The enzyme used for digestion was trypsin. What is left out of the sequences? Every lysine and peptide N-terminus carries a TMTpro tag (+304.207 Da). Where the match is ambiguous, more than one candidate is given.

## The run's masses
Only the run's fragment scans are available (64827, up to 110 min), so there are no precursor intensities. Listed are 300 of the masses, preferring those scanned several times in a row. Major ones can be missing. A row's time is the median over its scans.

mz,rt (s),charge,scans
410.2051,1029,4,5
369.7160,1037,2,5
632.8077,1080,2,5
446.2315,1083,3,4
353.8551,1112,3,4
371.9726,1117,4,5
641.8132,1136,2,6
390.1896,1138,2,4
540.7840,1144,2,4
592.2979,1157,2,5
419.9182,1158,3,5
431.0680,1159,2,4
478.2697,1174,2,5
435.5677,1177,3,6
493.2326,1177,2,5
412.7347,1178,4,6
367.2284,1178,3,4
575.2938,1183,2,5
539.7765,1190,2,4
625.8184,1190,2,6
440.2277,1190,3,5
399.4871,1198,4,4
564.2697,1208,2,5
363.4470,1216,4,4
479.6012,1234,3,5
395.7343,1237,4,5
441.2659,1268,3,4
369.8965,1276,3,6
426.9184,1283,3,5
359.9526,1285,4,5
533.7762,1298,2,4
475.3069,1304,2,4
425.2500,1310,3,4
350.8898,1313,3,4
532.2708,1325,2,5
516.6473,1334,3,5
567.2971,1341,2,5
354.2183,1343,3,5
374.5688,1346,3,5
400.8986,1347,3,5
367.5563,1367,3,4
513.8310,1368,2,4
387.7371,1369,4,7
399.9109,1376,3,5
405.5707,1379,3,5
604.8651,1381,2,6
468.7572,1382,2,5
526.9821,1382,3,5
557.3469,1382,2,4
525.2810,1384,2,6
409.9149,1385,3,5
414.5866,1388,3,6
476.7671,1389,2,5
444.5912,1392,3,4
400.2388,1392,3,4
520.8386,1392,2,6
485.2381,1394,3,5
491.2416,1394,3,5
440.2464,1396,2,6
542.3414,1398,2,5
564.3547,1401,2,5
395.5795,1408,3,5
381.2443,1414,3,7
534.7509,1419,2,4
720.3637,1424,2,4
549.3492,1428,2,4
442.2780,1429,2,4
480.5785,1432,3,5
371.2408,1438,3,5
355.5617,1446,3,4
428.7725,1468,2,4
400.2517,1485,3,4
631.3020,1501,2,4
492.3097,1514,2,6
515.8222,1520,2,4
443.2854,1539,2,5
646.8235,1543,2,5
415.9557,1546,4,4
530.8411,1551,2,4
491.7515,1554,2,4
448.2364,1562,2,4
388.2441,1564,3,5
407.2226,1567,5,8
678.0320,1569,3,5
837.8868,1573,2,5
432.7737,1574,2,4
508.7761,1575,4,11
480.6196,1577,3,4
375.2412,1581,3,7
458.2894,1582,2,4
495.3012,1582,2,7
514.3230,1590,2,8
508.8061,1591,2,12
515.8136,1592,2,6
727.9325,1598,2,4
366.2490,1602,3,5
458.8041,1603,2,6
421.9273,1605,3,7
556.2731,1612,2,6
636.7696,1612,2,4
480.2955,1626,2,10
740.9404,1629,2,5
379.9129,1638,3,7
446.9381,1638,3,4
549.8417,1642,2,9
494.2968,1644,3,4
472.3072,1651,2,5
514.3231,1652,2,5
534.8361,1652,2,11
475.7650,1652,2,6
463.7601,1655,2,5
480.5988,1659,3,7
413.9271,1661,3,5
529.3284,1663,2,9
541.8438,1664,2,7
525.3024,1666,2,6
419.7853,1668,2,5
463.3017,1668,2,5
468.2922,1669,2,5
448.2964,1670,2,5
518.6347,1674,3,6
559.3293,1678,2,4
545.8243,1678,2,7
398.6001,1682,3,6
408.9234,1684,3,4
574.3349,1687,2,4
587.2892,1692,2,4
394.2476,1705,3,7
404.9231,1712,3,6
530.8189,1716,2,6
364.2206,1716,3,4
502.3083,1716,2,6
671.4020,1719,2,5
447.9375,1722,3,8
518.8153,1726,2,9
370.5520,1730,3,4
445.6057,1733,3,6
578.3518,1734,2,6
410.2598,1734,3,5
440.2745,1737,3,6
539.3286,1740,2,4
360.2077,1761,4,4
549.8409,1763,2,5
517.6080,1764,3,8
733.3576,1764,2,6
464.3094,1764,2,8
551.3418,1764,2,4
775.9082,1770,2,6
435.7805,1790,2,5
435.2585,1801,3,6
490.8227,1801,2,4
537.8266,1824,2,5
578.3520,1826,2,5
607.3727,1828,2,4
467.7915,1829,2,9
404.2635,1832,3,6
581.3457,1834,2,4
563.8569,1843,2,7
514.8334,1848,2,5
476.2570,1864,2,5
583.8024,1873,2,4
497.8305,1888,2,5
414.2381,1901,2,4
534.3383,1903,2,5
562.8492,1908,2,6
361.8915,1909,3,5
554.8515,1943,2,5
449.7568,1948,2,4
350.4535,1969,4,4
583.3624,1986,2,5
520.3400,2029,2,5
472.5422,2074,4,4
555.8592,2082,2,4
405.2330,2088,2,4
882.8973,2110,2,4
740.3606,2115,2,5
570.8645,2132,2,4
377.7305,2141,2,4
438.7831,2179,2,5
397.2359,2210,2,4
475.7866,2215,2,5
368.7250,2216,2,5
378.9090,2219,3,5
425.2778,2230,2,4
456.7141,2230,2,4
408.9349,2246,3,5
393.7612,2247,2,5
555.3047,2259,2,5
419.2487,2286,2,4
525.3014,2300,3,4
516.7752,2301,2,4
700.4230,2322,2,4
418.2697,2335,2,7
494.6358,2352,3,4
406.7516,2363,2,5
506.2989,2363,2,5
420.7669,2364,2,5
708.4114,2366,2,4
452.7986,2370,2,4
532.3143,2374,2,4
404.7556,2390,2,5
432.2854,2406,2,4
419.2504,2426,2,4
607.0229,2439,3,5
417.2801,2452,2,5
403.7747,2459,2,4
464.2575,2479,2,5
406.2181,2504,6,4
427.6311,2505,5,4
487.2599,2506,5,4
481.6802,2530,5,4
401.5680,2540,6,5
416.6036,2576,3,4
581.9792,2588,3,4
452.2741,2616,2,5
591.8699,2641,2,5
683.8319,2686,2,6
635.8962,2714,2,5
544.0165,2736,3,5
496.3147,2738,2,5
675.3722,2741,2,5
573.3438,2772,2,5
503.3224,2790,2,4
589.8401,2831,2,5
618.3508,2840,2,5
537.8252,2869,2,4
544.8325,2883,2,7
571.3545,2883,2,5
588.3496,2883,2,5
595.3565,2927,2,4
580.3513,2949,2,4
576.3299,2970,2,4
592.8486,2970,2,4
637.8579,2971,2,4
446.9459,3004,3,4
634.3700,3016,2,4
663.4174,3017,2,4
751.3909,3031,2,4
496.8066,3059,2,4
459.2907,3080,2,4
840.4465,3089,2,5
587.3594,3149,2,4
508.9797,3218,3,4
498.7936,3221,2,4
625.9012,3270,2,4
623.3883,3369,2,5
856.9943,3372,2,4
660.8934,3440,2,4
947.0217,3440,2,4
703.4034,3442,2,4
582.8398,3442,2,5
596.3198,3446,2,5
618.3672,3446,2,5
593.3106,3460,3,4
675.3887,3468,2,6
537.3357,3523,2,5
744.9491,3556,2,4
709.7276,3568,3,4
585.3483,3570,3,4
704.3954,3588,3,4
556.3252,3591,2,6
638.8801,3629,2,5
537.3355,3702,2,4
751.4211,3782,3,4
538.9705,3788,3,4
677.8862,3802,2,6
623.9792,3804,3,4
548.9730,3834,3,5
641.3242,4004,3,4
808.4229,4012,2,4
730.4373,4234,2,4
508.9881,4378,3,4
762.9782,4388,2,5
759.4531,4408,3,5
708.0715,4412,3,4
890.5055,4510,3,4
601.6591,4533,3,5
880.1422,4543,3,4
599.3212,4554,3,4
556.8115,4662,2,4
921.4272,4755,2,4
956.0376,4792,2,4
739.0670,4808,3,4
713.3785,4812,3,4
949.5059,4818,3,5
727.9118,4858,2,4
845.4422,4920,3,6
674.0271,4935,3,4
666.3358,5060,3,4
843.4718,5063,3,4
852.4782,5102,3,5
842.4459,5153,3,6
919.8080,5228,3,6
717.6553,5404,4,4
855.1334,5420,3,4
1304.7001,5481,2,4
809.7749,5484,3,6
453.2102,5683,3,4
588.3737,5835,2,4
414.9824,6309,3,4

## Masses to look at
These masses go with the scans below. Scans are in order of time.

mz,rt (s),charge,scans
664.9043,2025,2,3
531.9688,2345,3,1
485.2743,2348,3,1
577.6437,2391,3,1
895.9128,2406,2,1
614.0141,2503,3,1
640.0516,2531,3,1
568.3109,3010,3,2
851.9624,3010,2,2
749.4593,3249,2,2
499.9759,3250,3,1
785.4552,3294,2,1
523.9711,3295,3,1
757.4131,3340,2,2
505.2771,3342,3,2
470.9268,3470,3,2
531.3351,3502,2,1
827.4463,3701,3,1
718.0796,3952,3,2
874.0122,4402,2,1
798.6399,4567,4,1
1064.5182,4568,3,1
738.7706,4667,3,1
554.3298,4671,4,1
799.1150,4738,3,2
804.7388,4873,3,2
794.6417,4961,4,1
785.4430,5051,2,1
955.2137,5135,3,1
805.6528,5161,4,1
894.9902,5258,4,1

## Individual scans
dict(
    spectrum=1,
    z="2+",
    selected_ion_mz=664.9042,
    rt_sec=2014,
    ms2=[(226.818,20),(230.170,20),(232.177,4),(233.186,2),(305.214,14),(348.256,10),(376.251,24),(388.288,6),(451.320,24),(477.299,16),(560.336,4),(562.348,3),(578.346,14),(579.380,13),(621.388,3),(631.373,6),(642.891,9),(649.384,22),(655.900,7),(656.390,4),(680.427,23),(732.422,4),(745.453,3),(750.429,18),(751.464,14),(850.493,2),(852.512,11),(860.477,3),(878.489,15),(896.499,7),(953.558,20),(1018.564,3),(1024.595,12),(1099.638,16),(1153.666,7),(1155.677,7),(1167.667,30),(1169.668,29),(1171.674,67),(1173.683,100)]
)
Likeliest peptide: ATTATQK
Probability: 0.99
Other possibilities: none
Assigned peaks:
- 305.214: tag ion
- 348.256: a_1
- 376.251: b_1
- 451.320: y_1
- 477.299: b_2
- 560.336: b_3-H2O
- 562.348: y_2-NH3
- 578.346: b_3
- 579.380: y_2
- 621.388: a_4
- 631.373: b_4-H2O
- 649.384: b_4
- 655.900: p-H2O 2+
- 656.390: p-NH3 2+
- 680.427: y_3
- 732.422: b_5-H2O
- 750.429: b_5
- 751.464: y_4
- 850.493: a_6
- 852.512: y_5
- 860.477: b_6-H2O
- 878.489: b_6
- 953.558: y_6

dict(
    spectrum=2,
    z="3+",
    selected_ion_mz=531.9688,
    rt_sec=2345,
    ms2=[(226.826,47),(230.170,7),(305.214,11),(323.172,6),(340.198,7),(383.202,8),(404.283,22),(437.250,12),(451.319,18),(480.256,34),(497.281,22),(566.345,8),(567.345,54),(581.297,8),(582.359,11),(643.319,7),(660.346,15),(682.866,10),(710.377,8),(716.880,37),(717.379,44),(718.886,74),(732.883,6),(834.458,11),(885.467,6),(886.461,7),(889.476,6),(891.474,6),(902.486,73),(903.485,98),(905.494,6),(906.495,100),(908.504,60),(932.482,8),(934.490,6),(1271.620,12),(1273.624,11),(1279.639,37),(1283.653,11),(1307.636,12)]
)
Likeliest peptide: RYEGTTMK
Probability: 0.30
Other possibilities: none
Assigned peaks:
- 305.214: tag ion
- 451.319: y_1
- 582.359: y_2

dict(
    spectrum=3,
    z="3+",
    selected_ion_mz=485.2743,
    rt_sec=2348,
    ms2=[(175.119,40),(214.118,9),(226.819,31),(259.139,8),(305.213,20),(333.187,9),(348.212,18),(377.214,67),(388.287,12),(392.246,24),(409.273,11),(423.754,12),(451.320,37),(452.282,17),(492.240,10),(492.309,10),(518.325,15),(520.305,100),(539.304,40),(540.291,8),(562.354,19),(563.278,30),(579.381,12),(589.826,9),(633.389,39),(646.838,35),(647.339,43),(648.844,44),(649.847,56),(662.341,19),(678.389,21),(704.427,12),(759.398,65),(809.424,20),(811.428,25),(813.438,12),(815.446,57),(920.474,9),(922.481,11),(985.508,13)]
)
Likeliest peptide: FSRPVADTTR
Probability: 0.99
Other possibilities: none
Assigned peaks:
- 175.119: y_1
- 259.139: y_2-NH3
- 305.213: tag ion
- 348.212: b_3 2+
- 377.214: y_3
- 452.282: b_1
- 492.240: y_4
- 563.278: y_5
- 589.826: b_8 2+
- 662.341: y_6
- 678.389: b_3-NH3
- 759.398: y_7
- 985.508: y_9-NH3

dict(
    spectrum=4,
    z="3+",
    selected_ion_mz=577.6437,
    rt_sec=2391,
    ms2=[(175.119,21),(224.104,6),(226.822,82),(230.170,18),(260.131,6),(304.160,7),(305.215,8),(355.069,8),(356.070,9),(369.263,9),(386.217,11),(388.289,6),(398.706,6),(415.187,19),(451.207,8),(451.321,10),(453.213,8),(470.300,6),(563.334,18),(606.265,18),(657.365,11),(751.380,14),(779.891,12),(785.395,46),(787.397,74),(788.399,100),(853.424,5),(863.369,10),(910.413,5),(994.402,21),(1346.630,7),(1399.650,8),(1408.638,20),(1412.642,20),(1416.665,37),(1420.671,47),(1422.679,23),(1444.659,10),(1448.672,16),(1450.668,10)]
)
Likeliest peptide: KMAGQ(+0.98)MGNER
Probability: 0.98
Other possibilities: none
Assigned peaks:
- 175.119: y_1
- 304.160: y_2
- 305.215: tag ion
- 369.263: b_1 2+
- 470.300: b_3 2+
- 563.334: b_5 2+
- 606.265: y_5
- 657.365: b_7 2+
- 863.369: y_8
- 994.402: y_9

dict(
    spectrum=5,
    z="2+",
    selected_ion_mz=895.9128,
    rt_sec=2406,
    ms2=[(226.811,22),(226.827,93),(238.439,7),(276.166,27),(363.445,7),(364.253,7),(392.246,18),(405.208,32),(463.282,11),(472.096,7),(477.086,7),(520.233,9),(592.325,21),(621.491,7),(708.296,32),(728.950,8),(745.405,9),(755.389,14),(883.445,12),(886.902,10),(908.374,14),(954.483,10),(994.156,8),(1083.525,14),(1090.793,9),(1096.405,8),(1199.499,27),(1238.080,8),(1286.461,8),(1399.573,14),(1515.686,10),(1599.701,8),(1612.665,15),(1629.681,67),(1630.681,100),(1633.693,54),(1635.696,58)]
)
Likeliest peptide: SAEYQAEGMDETR
Probability: 0.99
Other possibilities: none
Assigned peaks:
- 276.166: y_2
- 364.253: a_1
- 392.246: b_1
- 405.208: y_3
- 463.282: b_2
- 520.233: y_4
- 592.325: b_3
- 708.296: y_6
- 755.389: b_4
- 883.445: b_5
- 886.902: p-H2O 2+
- 908.374: y_8
- 954.483: b_6
- 1083.525: b_7
- 1199.499: y_10
- 1399.573: y_12

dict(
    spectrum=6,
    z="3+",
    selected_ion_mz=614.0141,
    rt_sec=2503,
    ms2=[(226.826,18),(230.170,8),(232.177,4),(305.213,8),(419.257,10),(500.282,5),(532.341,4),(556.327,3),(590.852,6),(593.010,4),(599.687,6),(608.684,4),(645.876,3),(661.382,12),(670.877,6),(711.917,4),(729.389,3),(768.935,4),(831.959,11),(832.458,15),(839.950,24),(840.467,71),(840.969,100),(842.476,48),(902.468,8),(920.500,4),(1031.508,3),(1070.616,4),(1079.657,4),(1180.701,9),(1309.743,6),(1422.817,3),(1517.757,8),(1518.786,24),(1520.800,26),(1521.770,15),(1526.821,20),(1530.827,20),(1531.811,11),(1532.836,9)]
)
Likeliest peptide: MNKETQPIDR
Probability: 0.90
Other possibilities: none
Assigned peaks:
- 305.213: tag ion
- 500.282: y_4
- 556.327: b_4 2+
- 645.876: y_8 2+
- 670.877: b_6 2+
- 729.389: y_6

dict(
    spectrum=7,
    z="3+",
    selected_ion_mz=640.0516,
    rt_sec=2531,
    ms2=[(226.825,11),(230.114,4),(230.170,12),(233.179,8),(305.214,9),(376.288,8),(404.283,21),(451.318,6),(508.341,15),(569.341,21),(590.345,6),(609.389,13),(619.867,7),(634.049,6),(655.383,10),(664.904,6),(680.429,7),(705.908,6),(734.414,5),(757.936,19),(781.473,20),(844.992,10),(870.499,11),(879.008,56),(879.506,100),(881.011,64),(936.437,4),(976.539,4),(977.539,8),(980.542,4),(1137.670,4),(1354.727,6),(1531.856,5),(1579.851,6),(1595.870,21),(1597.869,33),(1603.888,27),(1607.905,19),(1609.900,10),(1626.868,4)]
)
Likeliest peptide: VGEKDTATGK
Probability: 0.99
Other possibilities: none
Assigned peaks:
- 230.114: internal ATG
- 305.214: tag ion
- 376.288: a_1
- 404.283: b_1
- 451.318: y_1
- 508.341: y_2
- 569.341: b_5 2+
- 590.345: b_3
- 609.389: y_3
- 619.867: b_6 2+
- 634.049: p-H2O 3+
- 655.383: b_7 2+
- 664.904: y_7 2+
- 680.429: y_4
- 705.908: b_8 2+
- 734.414: b_9 2+
- 757.936: y_9 2+
- 781.473: y_5
- 1137.670: b_5

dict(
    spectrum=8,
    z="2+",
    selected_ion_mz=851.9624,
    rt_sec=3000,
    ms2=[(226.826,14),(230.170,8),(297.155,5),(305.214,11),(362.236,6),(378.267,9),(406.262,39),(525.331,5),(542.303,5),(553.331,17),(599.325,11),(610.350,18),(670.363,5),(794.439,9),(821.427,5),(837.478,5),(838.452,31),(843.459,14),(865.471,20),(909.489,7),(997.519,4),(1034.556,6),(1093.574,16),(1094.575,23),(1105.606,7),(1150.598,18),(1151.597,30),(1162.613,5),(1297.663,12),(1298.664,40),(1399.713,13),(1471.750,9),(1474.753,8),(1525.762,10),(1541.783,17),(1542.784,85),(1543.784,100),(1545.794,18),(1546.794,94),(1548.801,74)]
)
Likeliest peptide: TFGPSAPAAGPAAAGR
Probability: 0.99
Other possibilities: none
Assigned peaks:
- 297.155: internal PAAG
- 305.214: tag ion
- 378.267: a_1
- 406.262: b_1
- 525.331: a_2
- 542.303: y_6
- 553.331: b_2
- 599.325: y_7
- 610.350: b_3
- 670.363: y_8
- 794.439: b_5
- 821.427: y_10-NH3
- 837.478: a_6
- 838.452: y_10
- 865.471: b_6
- 909.489: y_11
- 1093.574: y_13
- 1150.598: y_14
- 1297.663: y_15

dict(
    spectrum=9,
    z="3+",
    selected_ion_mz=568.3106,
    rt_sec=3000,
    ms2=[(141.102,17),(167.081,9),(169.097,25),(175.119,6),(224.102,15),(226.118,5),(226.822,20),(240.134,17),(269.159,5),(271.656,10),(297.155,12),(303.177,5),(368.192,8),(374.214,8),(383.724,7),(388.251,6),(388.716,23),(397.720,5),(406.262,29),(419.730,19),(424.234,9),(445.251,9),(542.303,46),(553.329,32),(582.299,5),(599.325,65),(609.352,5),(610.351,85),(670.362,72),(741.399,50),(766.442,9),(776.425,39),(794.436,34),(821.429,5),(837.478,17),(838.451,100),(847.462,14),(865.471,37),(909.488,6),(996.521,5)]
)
The same neutral mass as scan 8, in a different charge state and at about the same time. Shared peaks include scan 8's b_3, b_5, b_6, y_6, y_7, y_8, y_10 and y_11.
Likeliest peptide: TFGPSAPAAGPAAAGR
Probability: 0.99
Other possibilities: none
Assigned peaks:
- 141.102: internal AP-CO
- 169.097: internal AP
- 175.119: y_1
- 226.118: internal AGP
- 240.134: internal APA
- 271.656: y_6 2+
- 297.155: internal PAAG
- 303.177: y_3
- 368.192: internal PAAAG
- 374.214: y_4
- 406.262: b_1
- 419.730: y_10 2+
- 445.251: y_5
- 542.303: y_6
- 553.329: b_2
- 582.299: y_7-NH3
- 599.325: y_7
- 610.351: b_3
- 670.362: y_8
- 741.399: y_9
- 766.442: a_5
- 776.425: b_5-H2O
- 794.436: b_5
- 821.429: y_10-NH3
- 837.478: a_6
- 838.451: y_10
- 847.462: b_6-H2O
- 865.471: b_6
- 909.488: y_11
- 996.521: y_12

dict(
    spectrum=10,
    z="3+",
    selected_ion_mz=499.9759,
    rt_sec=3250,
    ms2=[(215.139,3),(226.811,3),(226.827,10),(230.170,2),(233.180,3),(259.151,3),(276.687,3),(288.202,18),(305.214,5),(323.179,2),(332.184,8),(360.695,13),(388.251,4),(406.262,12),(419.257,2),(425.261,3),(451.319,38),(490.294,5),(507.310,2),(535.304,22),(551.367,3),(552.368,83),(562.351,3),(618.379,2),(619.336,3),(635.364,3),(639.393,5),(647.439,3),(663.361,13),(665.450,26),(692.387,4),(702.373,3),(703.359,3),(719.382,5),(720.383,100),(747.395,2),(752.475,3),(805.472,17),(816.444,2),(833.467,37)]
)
Likeliest peptide: TEQGLITK
Probability: 0.99
Other possibilities: none
Assigned peaks:
- 215.139: internal IT
- 276.687: y_2 2+
- 305.214: tag ion
- 406.262: b_1
- 451.319: y_1
- 507.310: a_2
- 535.304: b_2
- 552.368: y_2
- 635.364: a_3
- 647.439: y_3-H2O
- 663.361: b_3
- 665.450: y_3
- 692.387: a_4
- 702.373: b_4-H2O
- 703.359: b_4-NH3
- 720.383: b_4
- 805.472: a_5
- 816.444: b_5-NH3
- 833.467: b_5

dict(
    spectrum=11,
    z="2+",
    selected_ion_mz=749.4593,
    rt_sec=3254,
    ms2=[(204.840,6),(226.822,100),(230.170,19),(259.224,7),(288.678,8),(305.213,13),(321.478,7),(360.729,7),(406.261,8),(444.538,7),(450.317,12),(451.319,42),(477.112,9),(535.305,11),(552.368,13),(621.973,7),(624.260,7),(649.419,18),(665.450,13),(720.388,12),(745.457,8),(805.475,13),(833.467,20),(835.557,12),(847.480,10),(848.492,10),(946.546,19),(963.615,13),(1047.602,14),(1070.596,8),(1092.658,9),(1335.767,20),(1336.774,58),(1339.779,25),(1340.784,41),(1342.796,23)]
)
The same neutral mass as scan 10, at another charge and at about the same time. Shared peaks include that scan's b_1, b_2, b_4, b_5, y_1, y_2 and y_3.
Likeliest peptide: TEQGLITK
Probability: 0.99
Other possibilities: none
Assigned peaks:
- 305.213: tag ion
- 406.261: b_1
- 451.319: y_1
- 535.305: b_2
- 552.368: y_2
- 665.450: y_3
- 720.388: b_4
- 805.475: a_5
- 833.467: b_5
- 835.557: y_5
- 946.546: b_6
- 963.615: y_6
- 1047.602: b_7
- 1092.658: y_7

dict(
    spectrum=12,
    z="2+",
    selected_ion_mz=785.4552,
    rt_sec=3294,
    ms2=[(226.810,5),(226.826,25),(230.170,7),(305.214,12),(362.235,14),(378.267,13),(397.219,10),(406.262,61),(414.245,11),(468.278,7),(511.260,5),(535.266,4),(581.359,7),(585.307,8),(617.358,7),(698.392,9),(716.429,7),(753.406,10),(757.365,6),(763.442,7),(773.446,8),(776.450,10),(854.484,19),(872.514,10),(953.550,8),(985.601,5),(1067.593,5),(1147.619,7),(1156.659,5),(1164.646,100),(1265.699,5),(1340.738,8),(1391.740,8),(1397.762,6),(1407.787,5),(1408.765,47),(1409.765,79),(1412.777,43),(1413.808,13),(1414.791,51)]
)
Likeliest peptide: TPNVGVIGNPAAR
Probability: 0.99
Other possibilities: none
Assigned peaks:
- 305.214: tag ion
- 378.267: a_1
- 397.219: y_4-NH3
- 406.262: b_1
- 414.245: y_4
- 511.260: y_5-NH3
- 585.307: y_6
- 617.358: b_3
- 698.392: y_7
- 716.429: b_4
- 773.446: b_5
- 776.450: p-H2O 2+
- 854.484: y_9
- 872.514: b_6
- 953.550: y_10
- 985.601: b_7
- 1067.593: y_11
- 1147.619: y_12-NH3
- 1156.659: b_9
- 1164.646: y_12

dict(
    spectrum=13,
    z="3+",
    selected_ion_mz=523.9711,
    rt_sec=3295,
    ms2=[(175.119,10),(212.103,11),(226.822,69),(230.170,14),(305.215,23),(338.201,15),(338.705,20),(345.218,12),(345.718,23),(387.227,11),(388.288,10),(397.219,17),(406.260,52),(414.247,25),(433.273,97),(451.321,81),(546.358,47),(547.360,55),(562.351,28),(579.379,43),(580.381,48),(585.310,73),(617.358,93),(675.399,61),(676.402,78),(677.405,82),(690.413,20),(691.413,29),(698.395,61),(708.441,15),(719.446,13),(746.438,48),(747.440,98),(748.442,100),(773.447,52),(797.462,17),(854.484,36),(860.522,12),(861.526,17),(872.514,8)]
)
The same neutral mass as scan 12, at another charge and at about the same time. Shared peaks include that scan's b_1, b_3, b_5, b_6, y_4, y_6, y_7 and y_9.
Likeliest peptide: TPNVGVIGNPAAR
Probability: 0.99
Other possibilities: none
Assigned peaks:
- 175.119: y_1
- 305.215: tag ion
- 397.219: y_4-NH3
- 406.260: b_1
- 414.247: y_4
- 585.310: y_6
- 617.358: b_3
- 698.395: y_7
- 773.447: b_5
- 797.462: y_8
- 854.484: y_9
- 872.514: b_6

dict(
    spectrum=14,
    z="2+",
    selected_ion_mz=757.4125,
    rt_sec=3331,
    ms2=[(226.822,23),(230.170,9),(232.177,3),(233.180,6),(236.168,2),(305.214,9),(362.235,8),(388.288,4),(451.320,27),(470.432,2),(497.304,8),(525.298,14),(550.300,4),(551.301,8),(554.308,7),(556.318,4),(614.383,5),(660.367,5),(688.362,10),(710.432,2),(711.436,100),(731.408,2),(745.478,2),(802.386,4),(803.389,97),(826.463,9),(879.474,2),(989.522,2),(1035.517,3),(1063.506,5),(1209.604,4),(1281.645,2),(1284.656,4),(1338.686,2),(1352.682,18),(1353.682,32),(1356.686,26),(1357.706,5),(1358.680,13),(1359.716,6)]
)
Likeliest peptide: GYYDPYK
Probability: 0.99
Other possibilities: none
Assigned peaks:
- 305.214: tag ion
- 362.235: b_1
- 451.320: y_1
- 497.304: a_2
- 525.298: b_2
- 614.383: y_2
- 660.367: a_3
- 688.362: b_3
- 711.436: y_3
- 803.389: b_4
- 826.463: y_4
- 989.522: y_5
- 1035.517: a_6
- 1063.506: b_6

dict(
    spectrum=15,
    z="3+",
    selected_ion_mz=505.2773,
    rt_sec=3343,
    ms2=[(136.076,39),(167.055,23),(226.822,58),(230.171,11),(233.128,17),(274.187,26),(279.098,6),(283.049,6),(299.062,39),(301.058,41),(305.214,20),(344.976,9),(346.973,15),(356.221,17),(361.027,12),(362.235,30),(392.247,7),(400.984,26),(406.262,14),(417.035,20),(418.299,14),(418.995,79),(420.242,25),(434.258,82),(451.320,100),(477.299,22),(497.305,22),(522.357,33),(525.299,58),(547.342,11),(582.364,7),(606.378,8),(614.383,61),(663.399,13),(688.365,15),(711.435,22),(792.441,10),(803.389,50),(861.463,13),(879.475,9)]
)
Same neutral mass as scan 14, at another charge and at about the same time. The peaks in common include that scan's b_1, b_2, b_3, b_4, y_1, y_2 and y_3.
Likeliest peptide: GYYDPYK
Probability: 0.99
Other possibilities: none
Assigned peaks:
- 136.076: Y immonium
- 305.214: tag ion
- 356.221: y_3 2+
- 362.235: b_1
- 451.320: y_1
- 497.305: a_2
- 525.299: b_2
- 614.383: y_2
- 688.365: b_3
- 711.435: y_3
- 803.389: b_4

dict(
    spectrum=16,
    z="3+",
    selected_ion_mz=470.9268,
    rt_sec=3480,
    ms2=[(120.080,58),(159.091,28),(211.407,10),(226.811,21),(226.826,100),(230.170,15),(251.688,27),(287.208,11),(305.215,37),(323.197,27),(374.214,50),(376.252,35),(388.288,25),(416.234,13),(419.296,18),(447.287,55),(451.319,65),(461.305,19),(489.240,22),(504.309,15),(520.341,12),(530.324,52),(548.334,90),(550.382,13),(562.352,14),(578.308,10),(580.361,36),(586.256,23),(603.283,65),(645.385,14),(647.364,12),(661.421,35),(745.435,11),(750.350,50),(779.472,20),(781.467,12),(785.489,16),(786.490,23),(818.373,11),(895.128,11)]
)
Likeliest peptide: AATLFNDAQR
Probability: 0.99
Other possibilities: none
Assigned peaks:
- 120.080: F immonium
- 305.215: tag ion
- 374.214: y_3
- 376.252: b_1
- 419.296: a_2
- 447.287: b_2
- 489.240: y_4
- 520.341: a_3
- 530.324: b_3-H2O
- 548.334: b_3
- 586.256: y_5-NH3
- 603.283: y_5
- 661.421: b_4
- 750.350: y_6

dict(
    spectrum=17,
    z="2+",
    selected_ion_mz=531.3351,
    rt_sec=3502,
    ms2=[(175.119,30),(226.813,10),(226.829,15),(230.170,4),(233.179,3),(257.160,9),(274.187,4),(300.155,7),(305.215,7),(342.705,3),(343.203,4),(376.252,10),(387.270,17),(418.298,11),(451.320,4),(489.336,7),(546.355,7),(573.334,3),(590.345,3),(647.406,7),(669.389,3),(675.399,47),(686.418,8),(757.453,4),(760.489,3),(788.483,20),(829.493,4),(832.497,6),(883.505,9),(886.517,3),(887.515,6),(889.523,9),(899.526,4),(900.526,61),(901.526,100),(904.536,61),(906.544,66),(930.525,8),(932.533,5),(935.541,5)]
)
Likeliest peptide: ALGEIVR
Probability: 0.99
Other possibilities: none
Assigned peaks:
- 175.119: y_1
- 257.160: y_2-NH3
- 274.187: y_2
- 300.155: internal LGE
- 305.215: tag ion
- 376.252: b_1
- 387.270: y_3
- 489.336: b_2
- 546.355: b_3
- 573.334: y_5
- 647.406: a_4
- 669.389: y_6-NH3
- 675.399: b_4
- 686.418: y_6
- 760.489: a_5
- 788.483: b_5

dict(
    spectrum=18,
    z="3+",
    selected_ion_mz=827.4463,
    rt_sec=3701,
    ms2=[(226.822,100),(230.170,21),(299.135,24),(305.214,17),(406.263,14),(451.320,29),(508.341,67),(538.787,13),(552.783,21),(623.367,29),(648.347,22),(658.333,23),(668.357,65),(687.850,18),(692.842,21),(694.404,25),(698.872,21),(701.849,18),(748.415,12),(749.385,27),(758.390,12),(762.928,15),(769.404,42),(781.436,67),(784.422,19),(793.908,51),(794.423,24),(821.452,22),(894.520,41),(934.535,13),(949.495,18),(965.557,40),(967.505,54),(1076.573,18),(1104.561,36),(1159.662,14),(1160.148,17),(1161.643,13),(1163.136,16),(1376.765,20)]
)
Likeliest peptide: TFDTPTHPNSLALSADGK
Probability: 0.99
Other possibilities: none
Assigned peaks:
- 299.135: internal PNS
- 305.214: tag ion
- 406.263: b_1
- 451.320: y_1
- 508.341: y_2
- 552.783: b_7 2+
- 623.367: y_3
- 658.333: b_9 2+
- 668.357: b_3
- 692.842: b_10-H2O 2+
- 694.404: y_4
- 701.849: b_10 2+
- 748.415: y_12-H2O 2+
- 749.385: b_11-H2O 2+
- 758.390: b_11 2+
- 769.404: b_4
- 781.436: y_5
- 793.908: b_12 2+
- 894.520: y_6
- 949.495: b_6-H2O
- 965.557: y_7
- 967.505: b_6
- 1076.573: a_7
- 1104.561: b_7
- 1376.765: y_11

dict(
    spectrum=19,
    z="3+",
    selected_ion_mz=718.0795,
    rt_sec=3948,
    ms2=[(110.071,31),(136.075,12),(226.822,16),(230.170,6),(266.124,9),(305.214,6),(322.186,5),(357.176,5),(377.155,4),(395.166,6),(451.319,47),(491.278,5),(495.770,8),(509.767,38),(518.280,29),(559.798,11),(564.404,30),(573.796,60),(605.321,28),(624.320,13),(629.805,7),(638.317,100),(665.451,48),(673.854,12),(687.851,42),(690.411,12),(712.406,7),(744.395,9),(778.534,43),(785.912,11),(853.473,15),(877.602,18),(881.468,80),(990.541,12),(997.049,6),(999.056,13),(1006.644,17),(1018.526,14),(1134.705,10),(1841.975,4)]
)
Likeliest peptide: GENLYHQEVLTLK
Probability: 0.99
Other possibilities: none
Assigned peaks:
- 110.071: H immonium
- 136.075: Y immonium
- 266.124: internal HQ
- 305.214: tag ion
- 357.176: internal ENL
- 377.155: internal HQE-H2O
- 395.166: internal HQE
- 451.319: y_1
- 491.278: b_2
- 509.767: b_6 2+
- 564.404: y_2
- 573.796: b_7 2+
- 605.321: b_3
- 629.805: b_8-NH3 2+
- 638.317: b_8 2+
- 665.451: y_3
- 687.851: b_9 2+
- 712.406: p-NH3 3+
- 744.395: b_10 2+
- 778.534: y_4
- 785.912: b_11-H2O 2+
- 853.473: a_5
- 877.602: y_5
- 881.468: b_5
- 1006.644: y_6
- 1018.526: b_6
- 1134.705: y_7

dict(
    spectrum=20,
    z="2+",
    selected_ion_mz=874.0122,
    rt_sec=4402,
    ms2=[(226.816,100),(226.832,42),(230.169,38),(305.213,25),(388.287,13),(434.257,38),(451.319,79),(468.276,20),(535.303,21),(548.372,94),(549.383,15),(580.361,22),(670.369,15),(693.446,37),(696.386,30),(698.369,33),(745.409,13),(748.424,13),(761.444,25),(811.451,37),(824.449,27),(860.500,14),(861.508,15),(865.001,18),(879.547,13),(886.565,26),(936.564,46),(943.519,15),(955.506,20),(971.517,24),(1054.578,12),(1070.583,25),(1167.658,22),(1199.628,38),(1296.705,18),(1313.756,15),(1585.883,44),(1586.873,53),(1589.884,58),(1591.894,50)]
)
Likeliest peptide: ETYIGSVLEK
Probability: 0.99
Other possibilities: none
Assigned peaks:
- 305.213: tag ion
- 434.257: b_1
- 451.319: y_1
- 535.303: b_2
- 580.361: y_2
- 670.369: a_3
- 693.446: y_3
- 698.369: b_3
- 811.451: b_4
- 865.001: p-H2O 2+
- 879.547: y_5
- 936.564: y_6
- 955.506: b_6
- 1054.578: b_7
- 1167.658: b_8
- 1296.705: b_9
- 1313.756: y_9

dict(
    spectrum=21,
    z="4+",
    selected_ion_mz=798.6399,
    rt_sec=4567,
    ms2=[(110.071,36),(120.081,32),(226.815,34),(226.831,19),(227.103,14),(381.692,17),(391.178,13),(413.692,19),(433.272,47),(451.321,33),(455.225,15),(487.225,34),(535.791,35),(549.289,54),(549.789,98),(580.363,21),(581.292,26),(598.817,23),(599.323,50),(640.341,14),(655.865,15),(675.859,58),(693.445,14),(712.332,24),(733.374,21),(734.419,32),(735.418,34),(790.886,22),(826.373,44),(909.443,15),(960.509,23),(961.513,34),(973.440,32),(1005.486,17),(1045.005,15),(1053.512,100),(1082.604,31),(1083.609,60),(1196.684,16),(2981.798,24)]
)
Likeliest peptide: EM(+15.99)MNFLPSNNLDDAPVLPTNDRPDR
Probability: 0.90
Other possibilities: none
Assigned peaks:
- 120.081: F immonium
- 487.225: internal TNDR
- 581.292: b_2
- 640.341: y_11 2+
- 675.859: y_12 2+
- 712.332: b_3
- 733.374: y_13 2+
- 790.886: y_14 2+
- 826.373: b_4
- 909.443: b_5-CH4SO
- 973.440: b_5
- 1045.005: y_19-NH3 2+
- 1053.512: y_19 2+

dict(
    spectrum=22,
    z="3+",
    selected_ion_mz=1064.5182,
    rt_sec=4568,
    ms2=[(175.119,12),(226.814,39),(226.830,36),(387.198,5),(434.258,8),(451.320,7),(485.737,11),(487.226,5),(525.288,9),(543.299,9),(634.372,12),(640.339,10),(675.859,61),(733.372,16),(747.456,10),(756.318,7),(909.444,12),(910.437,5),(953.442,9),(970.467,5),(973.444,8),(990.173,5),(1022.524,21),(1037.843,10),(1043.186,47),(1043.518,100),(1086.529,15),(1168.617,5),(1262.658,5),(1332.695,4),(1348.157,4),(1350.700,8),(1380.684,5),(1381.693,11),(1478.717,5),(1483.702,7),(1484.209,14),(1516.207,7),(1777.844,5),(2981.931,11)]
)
The same neutral mass as scan 21, at another charge and at about the same time. A modification may sit on another residue here, which would move the fragments between the two sites. Recurring here: scan 21's b_5, y_11 2+, y_12 2+ and y_13 2+.
Likeliest peptide: EMM(+15.99)NFLPSNNLDDAPVLPTNDRPDR
Probability: 0.55
Other possibilities: EM(+15.99)MNFLPSNNLDDAPVLPTNDRPDR 0.35
These differ only in where the modification sits.
Assigned peaks for the first candidate:
- 175.119: y_1
- 387.198: y_3
- 434.258: b_1
- 485.737: y_8 2+
- 487.226: internal TNDR
- 525.288: y_4-H2O
- 543.299: y_4
- 640.339: y_11 2+
- 675.859: y_12 2+
- 733.372: y_13 2+
- 909.444: b_5-CH4SO
- 953.442: y_8-NH3
- 970.467: y_8
- 973.444: b_5
- 1022.524: b_6-CH4SO
- 1043.186: p-CH4SO 3+
- 1043.518: p-CH4SO 3+ 13C
- 1086.529: b_6
- 1332.695: y_12-H2O
- 1350.700: y_12
- 1777.844: b_13-CH4SO

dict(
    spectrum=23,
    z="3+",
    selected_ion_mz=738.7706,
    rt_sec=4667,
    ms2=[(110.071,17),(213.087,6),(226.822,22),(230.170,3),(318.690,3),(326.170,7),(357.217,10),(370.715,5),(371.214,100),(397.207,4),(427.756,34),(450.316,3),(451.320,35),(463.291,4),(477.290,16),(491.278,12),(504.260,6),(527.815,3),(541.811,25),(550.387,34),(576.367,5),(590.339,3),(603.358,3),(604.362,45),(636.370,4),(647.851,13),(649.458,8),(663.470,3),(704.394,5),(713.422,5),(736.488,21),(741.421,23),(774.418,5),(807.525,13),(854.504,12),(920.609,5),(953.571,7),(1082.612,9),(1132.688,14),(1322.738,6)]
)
Likeliest peptide: GEIHIVEPDLASVVK
Probability: 0.99
Other possibilities: none
Assigned peaks:
- 110.071: H immonium
- 213.087: internal PD
- 326.170: internal VEP
- 371.214: b_4 2+
- 397.207: internal PDLA
- 427.756: b_5 2+
- 451.320: y_1
- 477.290: b_6 2+
- 491.278: b_2
- 541.811: b_7 2+
- 550.387: y_2
- 576.367: a_3
- 590.339: b_8 2+
- 604.362: b_3
- 647.851: b_9 2+
- 649.458: y_3
- 704.394: b_10 2+
- 713.422: a_4
- 736.488: y_4
- 741.421: b_4
- 774.418: b_12-H2O 2+
- 807.525: y_5
- 854.504: b_5
- 920.609: y_6
- 953.571: b_6
- 1082.612: b_7
- 1132.688: y_8

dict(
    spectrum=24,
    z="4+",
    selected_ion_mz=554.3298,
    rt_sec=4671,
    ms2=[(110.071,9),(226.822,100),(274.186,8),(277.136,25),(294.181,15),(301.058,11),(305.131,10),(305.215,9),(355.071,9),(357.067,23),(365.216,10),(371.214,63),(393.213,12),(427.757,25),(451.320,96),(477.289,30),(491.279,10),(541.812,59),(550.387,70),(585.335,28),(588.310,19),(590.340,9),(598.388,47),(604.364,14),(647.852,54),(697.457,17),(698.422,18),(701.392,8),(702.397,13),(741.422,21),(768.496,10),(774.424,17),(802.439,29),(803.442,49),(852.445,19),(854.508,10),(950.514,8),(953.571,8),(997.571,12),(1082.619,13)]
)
The same neutral mass as scan 23, in a different charge state and at about the same time. Shared peaks include that scan's b_6, b_6 2+, b_7, b_7 2+, b_8 2+, b_9 2+, y_1 and y_2.
Likeliest peptide: GEIHIVEPDLASVVK
Probability: 0.99
Other possibilities: none
Assigned peaks:
- 110.071: H immonium
- 305.215: tag ion
- 371.214: b_4 2+
- 427.757: b_5 2+
- 451.320: y_1
- 477.289: b_6 2+
- 491.279: b_2
- 541.812: b_7 2+
- 550.387: y_2
- 590.340: b_8 2+
- 604.364: b_3
- 647.852: b_9 2+
- 741.422: b_4
- 774.424: b_12-H2O 2+
- 854.508: b_5
- 953.571: b_6
- 1082.619: b_7
Probably co-isolated: M(+15.99)TIGEIIAEPLR [z=3] - y_5 585.335, y_6 698.422, b_5 852.445, y_9 997.571

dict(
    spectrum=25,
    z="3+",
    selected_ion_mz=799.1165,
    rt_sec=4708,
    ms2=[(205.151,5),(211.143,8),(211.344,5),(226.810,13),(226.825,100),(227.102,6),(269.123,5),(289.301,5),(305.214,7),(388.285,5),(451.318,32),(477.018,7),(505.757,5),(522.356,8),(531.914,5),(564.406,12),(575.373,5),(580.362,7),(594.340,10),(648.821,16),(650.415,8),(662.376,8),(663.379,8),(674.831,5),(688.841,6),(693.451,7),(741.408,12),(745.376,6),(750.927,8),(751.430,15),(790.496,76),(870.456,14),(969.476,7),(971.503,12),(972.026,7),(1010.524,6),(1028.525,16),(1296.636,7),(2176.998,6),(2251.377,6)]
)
Likeliest peptide: TTSFETGPNGPLVPELK
Probability: 0.99
Other possibilities: none
Assigned peaks:
- 211.143: internal PL
- 227.102: internal PE
- 269.123: internal GPN
- 305.214: tag ion
- 451.318: y_1
- 564.406: y_2
- 594.340: b_3
- 693.451: y_3
- 741.408: b_4
- 790.496: y_4
- 870.456: b_5
- 971.503: b_6
- 1010.524: b_7-H2O
- 1028.525: b_7
- 1296.636: b_10

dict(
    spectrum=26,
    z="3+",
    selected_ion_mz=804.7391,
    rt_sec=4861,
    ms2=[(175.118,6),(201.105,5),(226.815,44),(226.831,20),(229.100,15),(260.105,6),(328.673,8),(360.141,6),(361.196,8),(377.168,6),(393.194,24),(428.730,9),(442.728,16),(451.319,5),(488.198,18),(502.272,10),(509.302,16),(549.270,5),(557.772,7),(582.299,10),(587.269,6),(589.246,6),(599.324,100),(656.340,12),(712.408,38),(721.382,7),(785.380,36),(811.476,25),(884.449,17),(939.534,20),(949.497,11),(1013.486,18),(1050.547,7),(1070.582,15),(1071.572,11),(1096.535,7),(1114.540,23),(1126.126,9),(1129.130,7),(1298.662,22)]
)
Likeliest peptide: GFM(+15.99)EVETPMMQVIPGGAAAR
Probability: 0.99
Other possibilities: none
Assigned peaks:
- 175.118: y_1
- 201.105: internal PM-CO
- 229.100: internal PM
- 260.105: internal MQ
- 360.141: internal PMM
- 488.198: internal PMMQ
- 502.272: y_6
- 509.302: b_2
- 582.299: y_7-NH3
- 587.269: internal PMMQV
- 599.324: y_7
- 656.340: b_3
- 712.408: y_8
- 721.382: b_4-CH4SO
- 785.380: b_4
- 811.476: y_9
- 884.449: b_5
- 939.534: y_10
- 949.497: b_6-CH4SO
- 1013.486: b_6
- 1050.547: b_7-CH4SO
- 1070.582: y_11
- 1096.535: b_7-H2O
- 1114.540: b_7
- 1298.662: y_13

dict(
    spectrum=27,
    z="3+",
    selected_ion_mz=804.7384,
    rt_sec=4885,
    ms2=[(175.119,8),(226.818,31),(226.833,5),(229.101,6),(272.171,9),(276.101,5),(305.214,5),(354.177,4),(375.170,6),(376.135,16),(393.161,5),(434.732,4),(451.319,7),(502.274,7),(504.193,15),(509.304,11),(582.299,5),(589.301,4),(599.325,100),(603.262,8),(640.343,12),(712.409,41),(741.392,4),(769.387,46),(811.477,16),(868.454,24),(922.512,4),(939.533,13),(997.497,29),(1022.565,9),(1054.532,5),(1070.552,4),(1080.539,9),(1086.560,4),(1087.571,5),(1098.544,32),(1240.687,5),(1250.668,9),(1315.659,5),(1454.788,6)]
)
The same precursor as scan 26 and at about the same time. A modification may sit on another residue here, which would move the fragments between the two sites. Shared peaks include that scan's b_2, y_1, y_6, y_7, y_8, y_9 and y_10.
Likeliest peptide: GFMEVETPMM(+15.99)QVIPGGAAAR
Probability: 0.75
Other possibilities: GFMEVETPM(+15.99)MQVIPGGAAAR 0.20
These differ only in where the modification sits.
Assigned peaks for the first candidate:
- 175.119: y_1
- 229.101: internal PM
- 276.101: internal M(+15.99)Q
- 305.214: tag ion
- 354.177: internal PGGAA
- 375.170: internal M(+15.99)QV
- 376.135: internal PMM(+15.99)
- 502.274: y_6
- 504.193: internal PMM(+15.99)Q
- 509.304: b_2
- 582.299: y_7-NH3
- 599.325: y_7
- 603.262: internal PMM(+15.99)QV
- 640.343: b_3
- 712.409: y_8
- 741.392: a_4
- 769.387: b_4
- 811.477: y_9
- 868.454: b_5
- 922.512: y_10-NH3
- 939.533: y_10
- 997.497: b_6
- 1070.552: a_7
- 1080.539: b_7-H2O
- 1086.560: y_11
- 1087.571: y_11 13C
- 1098.544: b_7
- 1250.668: y_13-CH4SO

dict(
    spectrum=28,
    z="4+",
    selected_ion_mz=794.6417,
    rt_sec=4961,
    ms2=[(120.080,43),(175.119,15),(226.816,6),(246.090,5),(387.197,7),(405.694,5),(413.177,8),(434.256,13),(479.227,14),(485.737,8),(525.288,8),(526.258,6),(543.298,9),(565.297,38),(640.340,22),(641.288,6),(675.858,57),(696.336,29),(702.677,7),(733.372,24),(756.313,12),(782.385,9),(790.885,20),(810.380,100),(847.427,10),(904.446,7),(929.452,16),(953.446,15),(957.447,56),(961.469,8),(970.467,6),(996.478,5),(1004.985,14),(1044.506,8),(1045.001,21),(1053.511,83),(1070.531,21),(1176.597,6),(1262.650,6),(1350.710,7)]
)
Against scan 21, the neutral mass is about 15.99 Da lighter. Shared peaks include scan 21's y_11 2+, y_12 2+, y_13 2+, y_14 2+ and y_19 2+. Moved by the same mass: that scan's b_2 to 565.297, b_3 to 696.336, b_4 to 810.380, b_5 to 957.447.
Likeliest peptide: EMMNFLPSNNLDDAPVLPTNDRPDR
Probability: 0.99
Other possibilities: none
Assigned peaks:
- 120.080: F immonium
- 175.119: y_1
- 246.090: internal MN
- 387.197: y_3
- 413.177: internal PSNN
- 434.256: b_1
- 485.737: y_8 2+
- 525.288: y_4-H2O
- 526.258: internal PSNNL
- 543.298: y_4
- 565.297: b_2
- 640.340: y_11 2+
- 641.288: internal PSNNLD
- 675.858: y_12 2+
- 696.336: b_3
- 702.677: y_19 3+
- 733.372: y_13 2+
- 782.385: a_4
- 790.885: y_14 2+
- 810.380: b_4
- 847.427: y_15 2+
- 904.446: y_16 2+
- 929.452: a_5
- 953.446: y_8-NH3
- 957.447: b_5
- 961.469: y_17 2+
- 970.467: y_8
- 996.478: y_18-NH3 2+
- 1004.985: y_18 2+
- 1044.506: y_19-H2O 2+
- 1045.001: y_19-NH3 2+
- 1053.511: y_19 2+
- 1070.531: b_6
- 1262.650: y_11-NH3
- 1350.710: y_12

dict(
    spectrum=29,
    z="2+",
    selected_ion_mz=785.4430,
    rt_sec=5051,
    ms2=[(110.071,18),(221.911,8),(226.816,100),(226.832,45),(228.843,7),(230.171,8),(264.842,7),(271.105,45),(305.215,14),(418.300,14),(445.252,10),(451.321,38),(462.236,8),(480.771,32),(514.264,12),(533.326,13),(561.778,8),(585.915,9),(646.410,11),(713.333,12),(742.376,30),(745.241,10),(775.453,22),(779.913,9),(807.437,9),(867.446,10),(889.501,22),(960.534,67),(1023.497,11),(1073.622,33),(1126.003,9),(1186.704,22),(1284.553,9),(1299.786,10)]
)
Likeliest peptide: LDLENAILIHD
Probability: 0.99
Other possibilities: none
Assigned peaks:
- 110.071: H immonium
- 271.105: y_2
- 305.215: tag ion
- 418.300: b_1
- 533.326: b_2
- 646.410: b_3
- 775.453: b_4
- 889.501: b_5
- 960.534: b_6
- 1073.622: b_7
- 1186.704: b_8
- 1299.786: b_9

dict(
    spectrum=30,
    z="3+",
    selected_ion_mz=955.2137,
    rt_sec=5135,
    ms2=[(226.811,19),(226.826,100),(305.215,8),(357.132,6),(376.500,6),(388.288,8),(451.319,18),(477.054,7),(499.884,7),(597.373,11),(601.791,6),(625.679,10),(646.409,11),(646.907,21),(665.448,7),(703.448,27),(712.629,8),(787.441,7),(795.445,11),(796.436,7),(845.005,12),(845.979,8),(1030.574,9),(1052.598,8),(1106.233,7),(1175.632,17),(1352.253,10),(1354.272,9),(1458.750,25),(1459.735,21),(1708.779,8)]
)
Likeliest peptide: LIDDKVIPADSVLAVSSLEDR
Probability: 0.90
Other possibilities: none
Assigned peaks:
- 305.215: tag ion
- 597.373: b_5 2+
- 646.409: b_3
- 646.907: b_6 2+
- 703.448: b_7 2+
- 845.005: b_10 2+
- 1175.632: y_11
- 1458.750: y_14

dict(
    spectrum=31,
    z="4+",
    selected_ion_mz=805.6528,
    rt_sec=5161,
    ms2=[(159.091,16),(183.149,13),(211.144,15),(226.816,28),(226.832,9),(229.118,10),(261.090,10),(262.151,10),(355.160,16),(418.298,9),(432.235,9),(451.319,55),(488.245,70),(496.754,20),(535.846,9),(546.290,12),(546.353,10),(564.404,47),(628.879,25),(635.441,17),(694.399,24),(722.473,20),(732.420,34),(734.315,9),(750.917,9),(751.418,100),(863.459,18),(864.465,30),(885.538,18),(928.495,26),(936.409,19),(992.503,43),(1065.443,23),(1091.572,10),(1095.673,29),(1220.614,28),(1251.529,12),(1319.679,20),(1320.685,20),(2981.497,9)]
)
Likeliest peptide: YKGLGEMNPEQLWETTMDPESR
Probability: 0.99
Other possibilities: none
Assigned peaks:
- 159.091: W immonium
- 261.090: internal EM
- 262.151: y_2
- 355.160: internal PEQ
- 488.245: y_4
- 535.846: b_4 2+
- 628.879: b_6 2+
- 694.399: b_7 2+
- 734.315: y_6
- 751.418: b_8 2+
- 864.465: b_10 2+
- 928.495: b_11 2+
- 936.409: y_8
- 1065.443: y_9
- 1251.529: y_10
Probably co-isolated: LQGEMEVEVPIYSAIK [z=3] - y_1 451.319, b_2 546.353, y_2 564.404, y_3 635.441, y_4 722.473, b_4 732.420, b_5 863.459, y_5 885.538, b_6 992.503, b_7 1091.572, y_7 1095.673, b_8 1220.614, b_9 1319.679

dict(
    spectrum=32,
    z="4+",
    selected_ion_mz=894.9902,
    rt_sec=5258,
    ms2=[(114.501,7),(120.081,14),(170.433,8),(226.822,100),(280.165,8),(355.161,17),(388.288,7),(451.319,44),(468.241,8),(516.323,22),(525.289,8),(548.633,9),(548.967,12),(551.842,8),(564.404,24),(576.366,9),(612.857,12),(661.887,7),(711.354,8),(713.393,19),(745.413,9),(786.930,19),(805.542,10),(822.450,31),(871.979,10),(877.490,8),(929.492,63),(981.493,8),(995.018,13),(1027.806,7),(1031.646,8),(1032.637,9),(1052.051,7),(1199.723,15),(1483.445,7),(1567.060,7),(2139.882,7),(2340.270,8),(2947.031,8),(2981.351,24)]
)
Likeliest peptide: KEADTASNFAVDMIFEPAPEQIIK
Probability: 0.99
Other possibilities: none
Assigned peaks:
- 120.081: F immonium
- 355.161: internal PEQ
- 451.319: y_1
- 468.241: internal PEQI
- 516.323: y_6 2+
- 551.842: y_7 2+
- 564.404: y_2
- 612.857: b_6 2+
- 713.393: b_8 2+
- 786.930: b_9 2+
- 805.542: y_4
- 822.450: b_10 2+
- 871.979: b_11 2+
- 929.492: b_12 2+
- 995.018: b_13 2+
- 1031.646: y_6
- 1199.723: y_8

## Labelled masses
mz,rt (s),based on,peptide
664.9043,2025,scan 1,ATTATQK
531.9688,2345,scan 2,RYEGTTMK (only a guess)
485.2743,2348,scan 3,FSRPVADTTR
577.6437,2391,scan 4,KMAGQ(+0.98)MGNER
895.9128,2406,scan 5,SAEYQAEGMDETR
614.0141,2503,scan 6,MNKETQPIDR
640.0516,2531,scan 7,VGEKDTATGK
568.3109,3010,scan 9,TFGPSAPAAGPAAAGR
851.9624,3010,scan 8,TFGPSAPAAGPAAAGR
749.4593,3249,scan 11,TEQGLITK
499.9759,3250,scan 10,TEQGLITK
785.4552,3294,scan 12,TPNVGVIGNPAAR
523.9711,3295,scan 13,TPNVGVIGNPAAR
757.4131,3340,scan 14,GYYDPYK
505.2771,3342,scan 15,GYYDPYK
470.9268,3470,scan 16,AATLFNDAQR
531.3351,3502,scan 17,ALGEIVR
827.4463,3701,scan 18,TFDTPTHPNSLALSADGK
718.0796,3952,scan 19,GENLYHQEVLTLK
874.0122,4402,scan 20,ETYIGSVLEK
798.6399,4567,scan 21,EM(+15.99)MNFLPSNNLDDAPVLPTNDRPDR
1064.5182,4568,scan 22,EMM(+15.99)NFLPSNNLDDAPVLPTNDRPDR (site uncertain)
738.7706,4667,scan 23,GEIHIVEPDLASVVK
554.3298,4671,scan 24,GEIHIVEPDLASVVK
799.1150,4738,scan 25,TTSFETGPNGPLVPELK
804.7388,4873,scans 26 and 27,GFM(+15.99)EVETPMMQVIPGGAAAR
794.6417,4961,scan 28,EMMNFLPSNNLDDAPVLPTNDRPDR
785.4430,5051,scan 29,LDLENAILIHD
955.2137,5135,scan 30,LIDDKVIPADSVLAVSSLEDR
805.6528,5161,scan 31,YKGLGEMNPEQLWETTMDPESR
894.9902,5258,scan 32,KEADTASNFAVDMIFEPAPEQIIK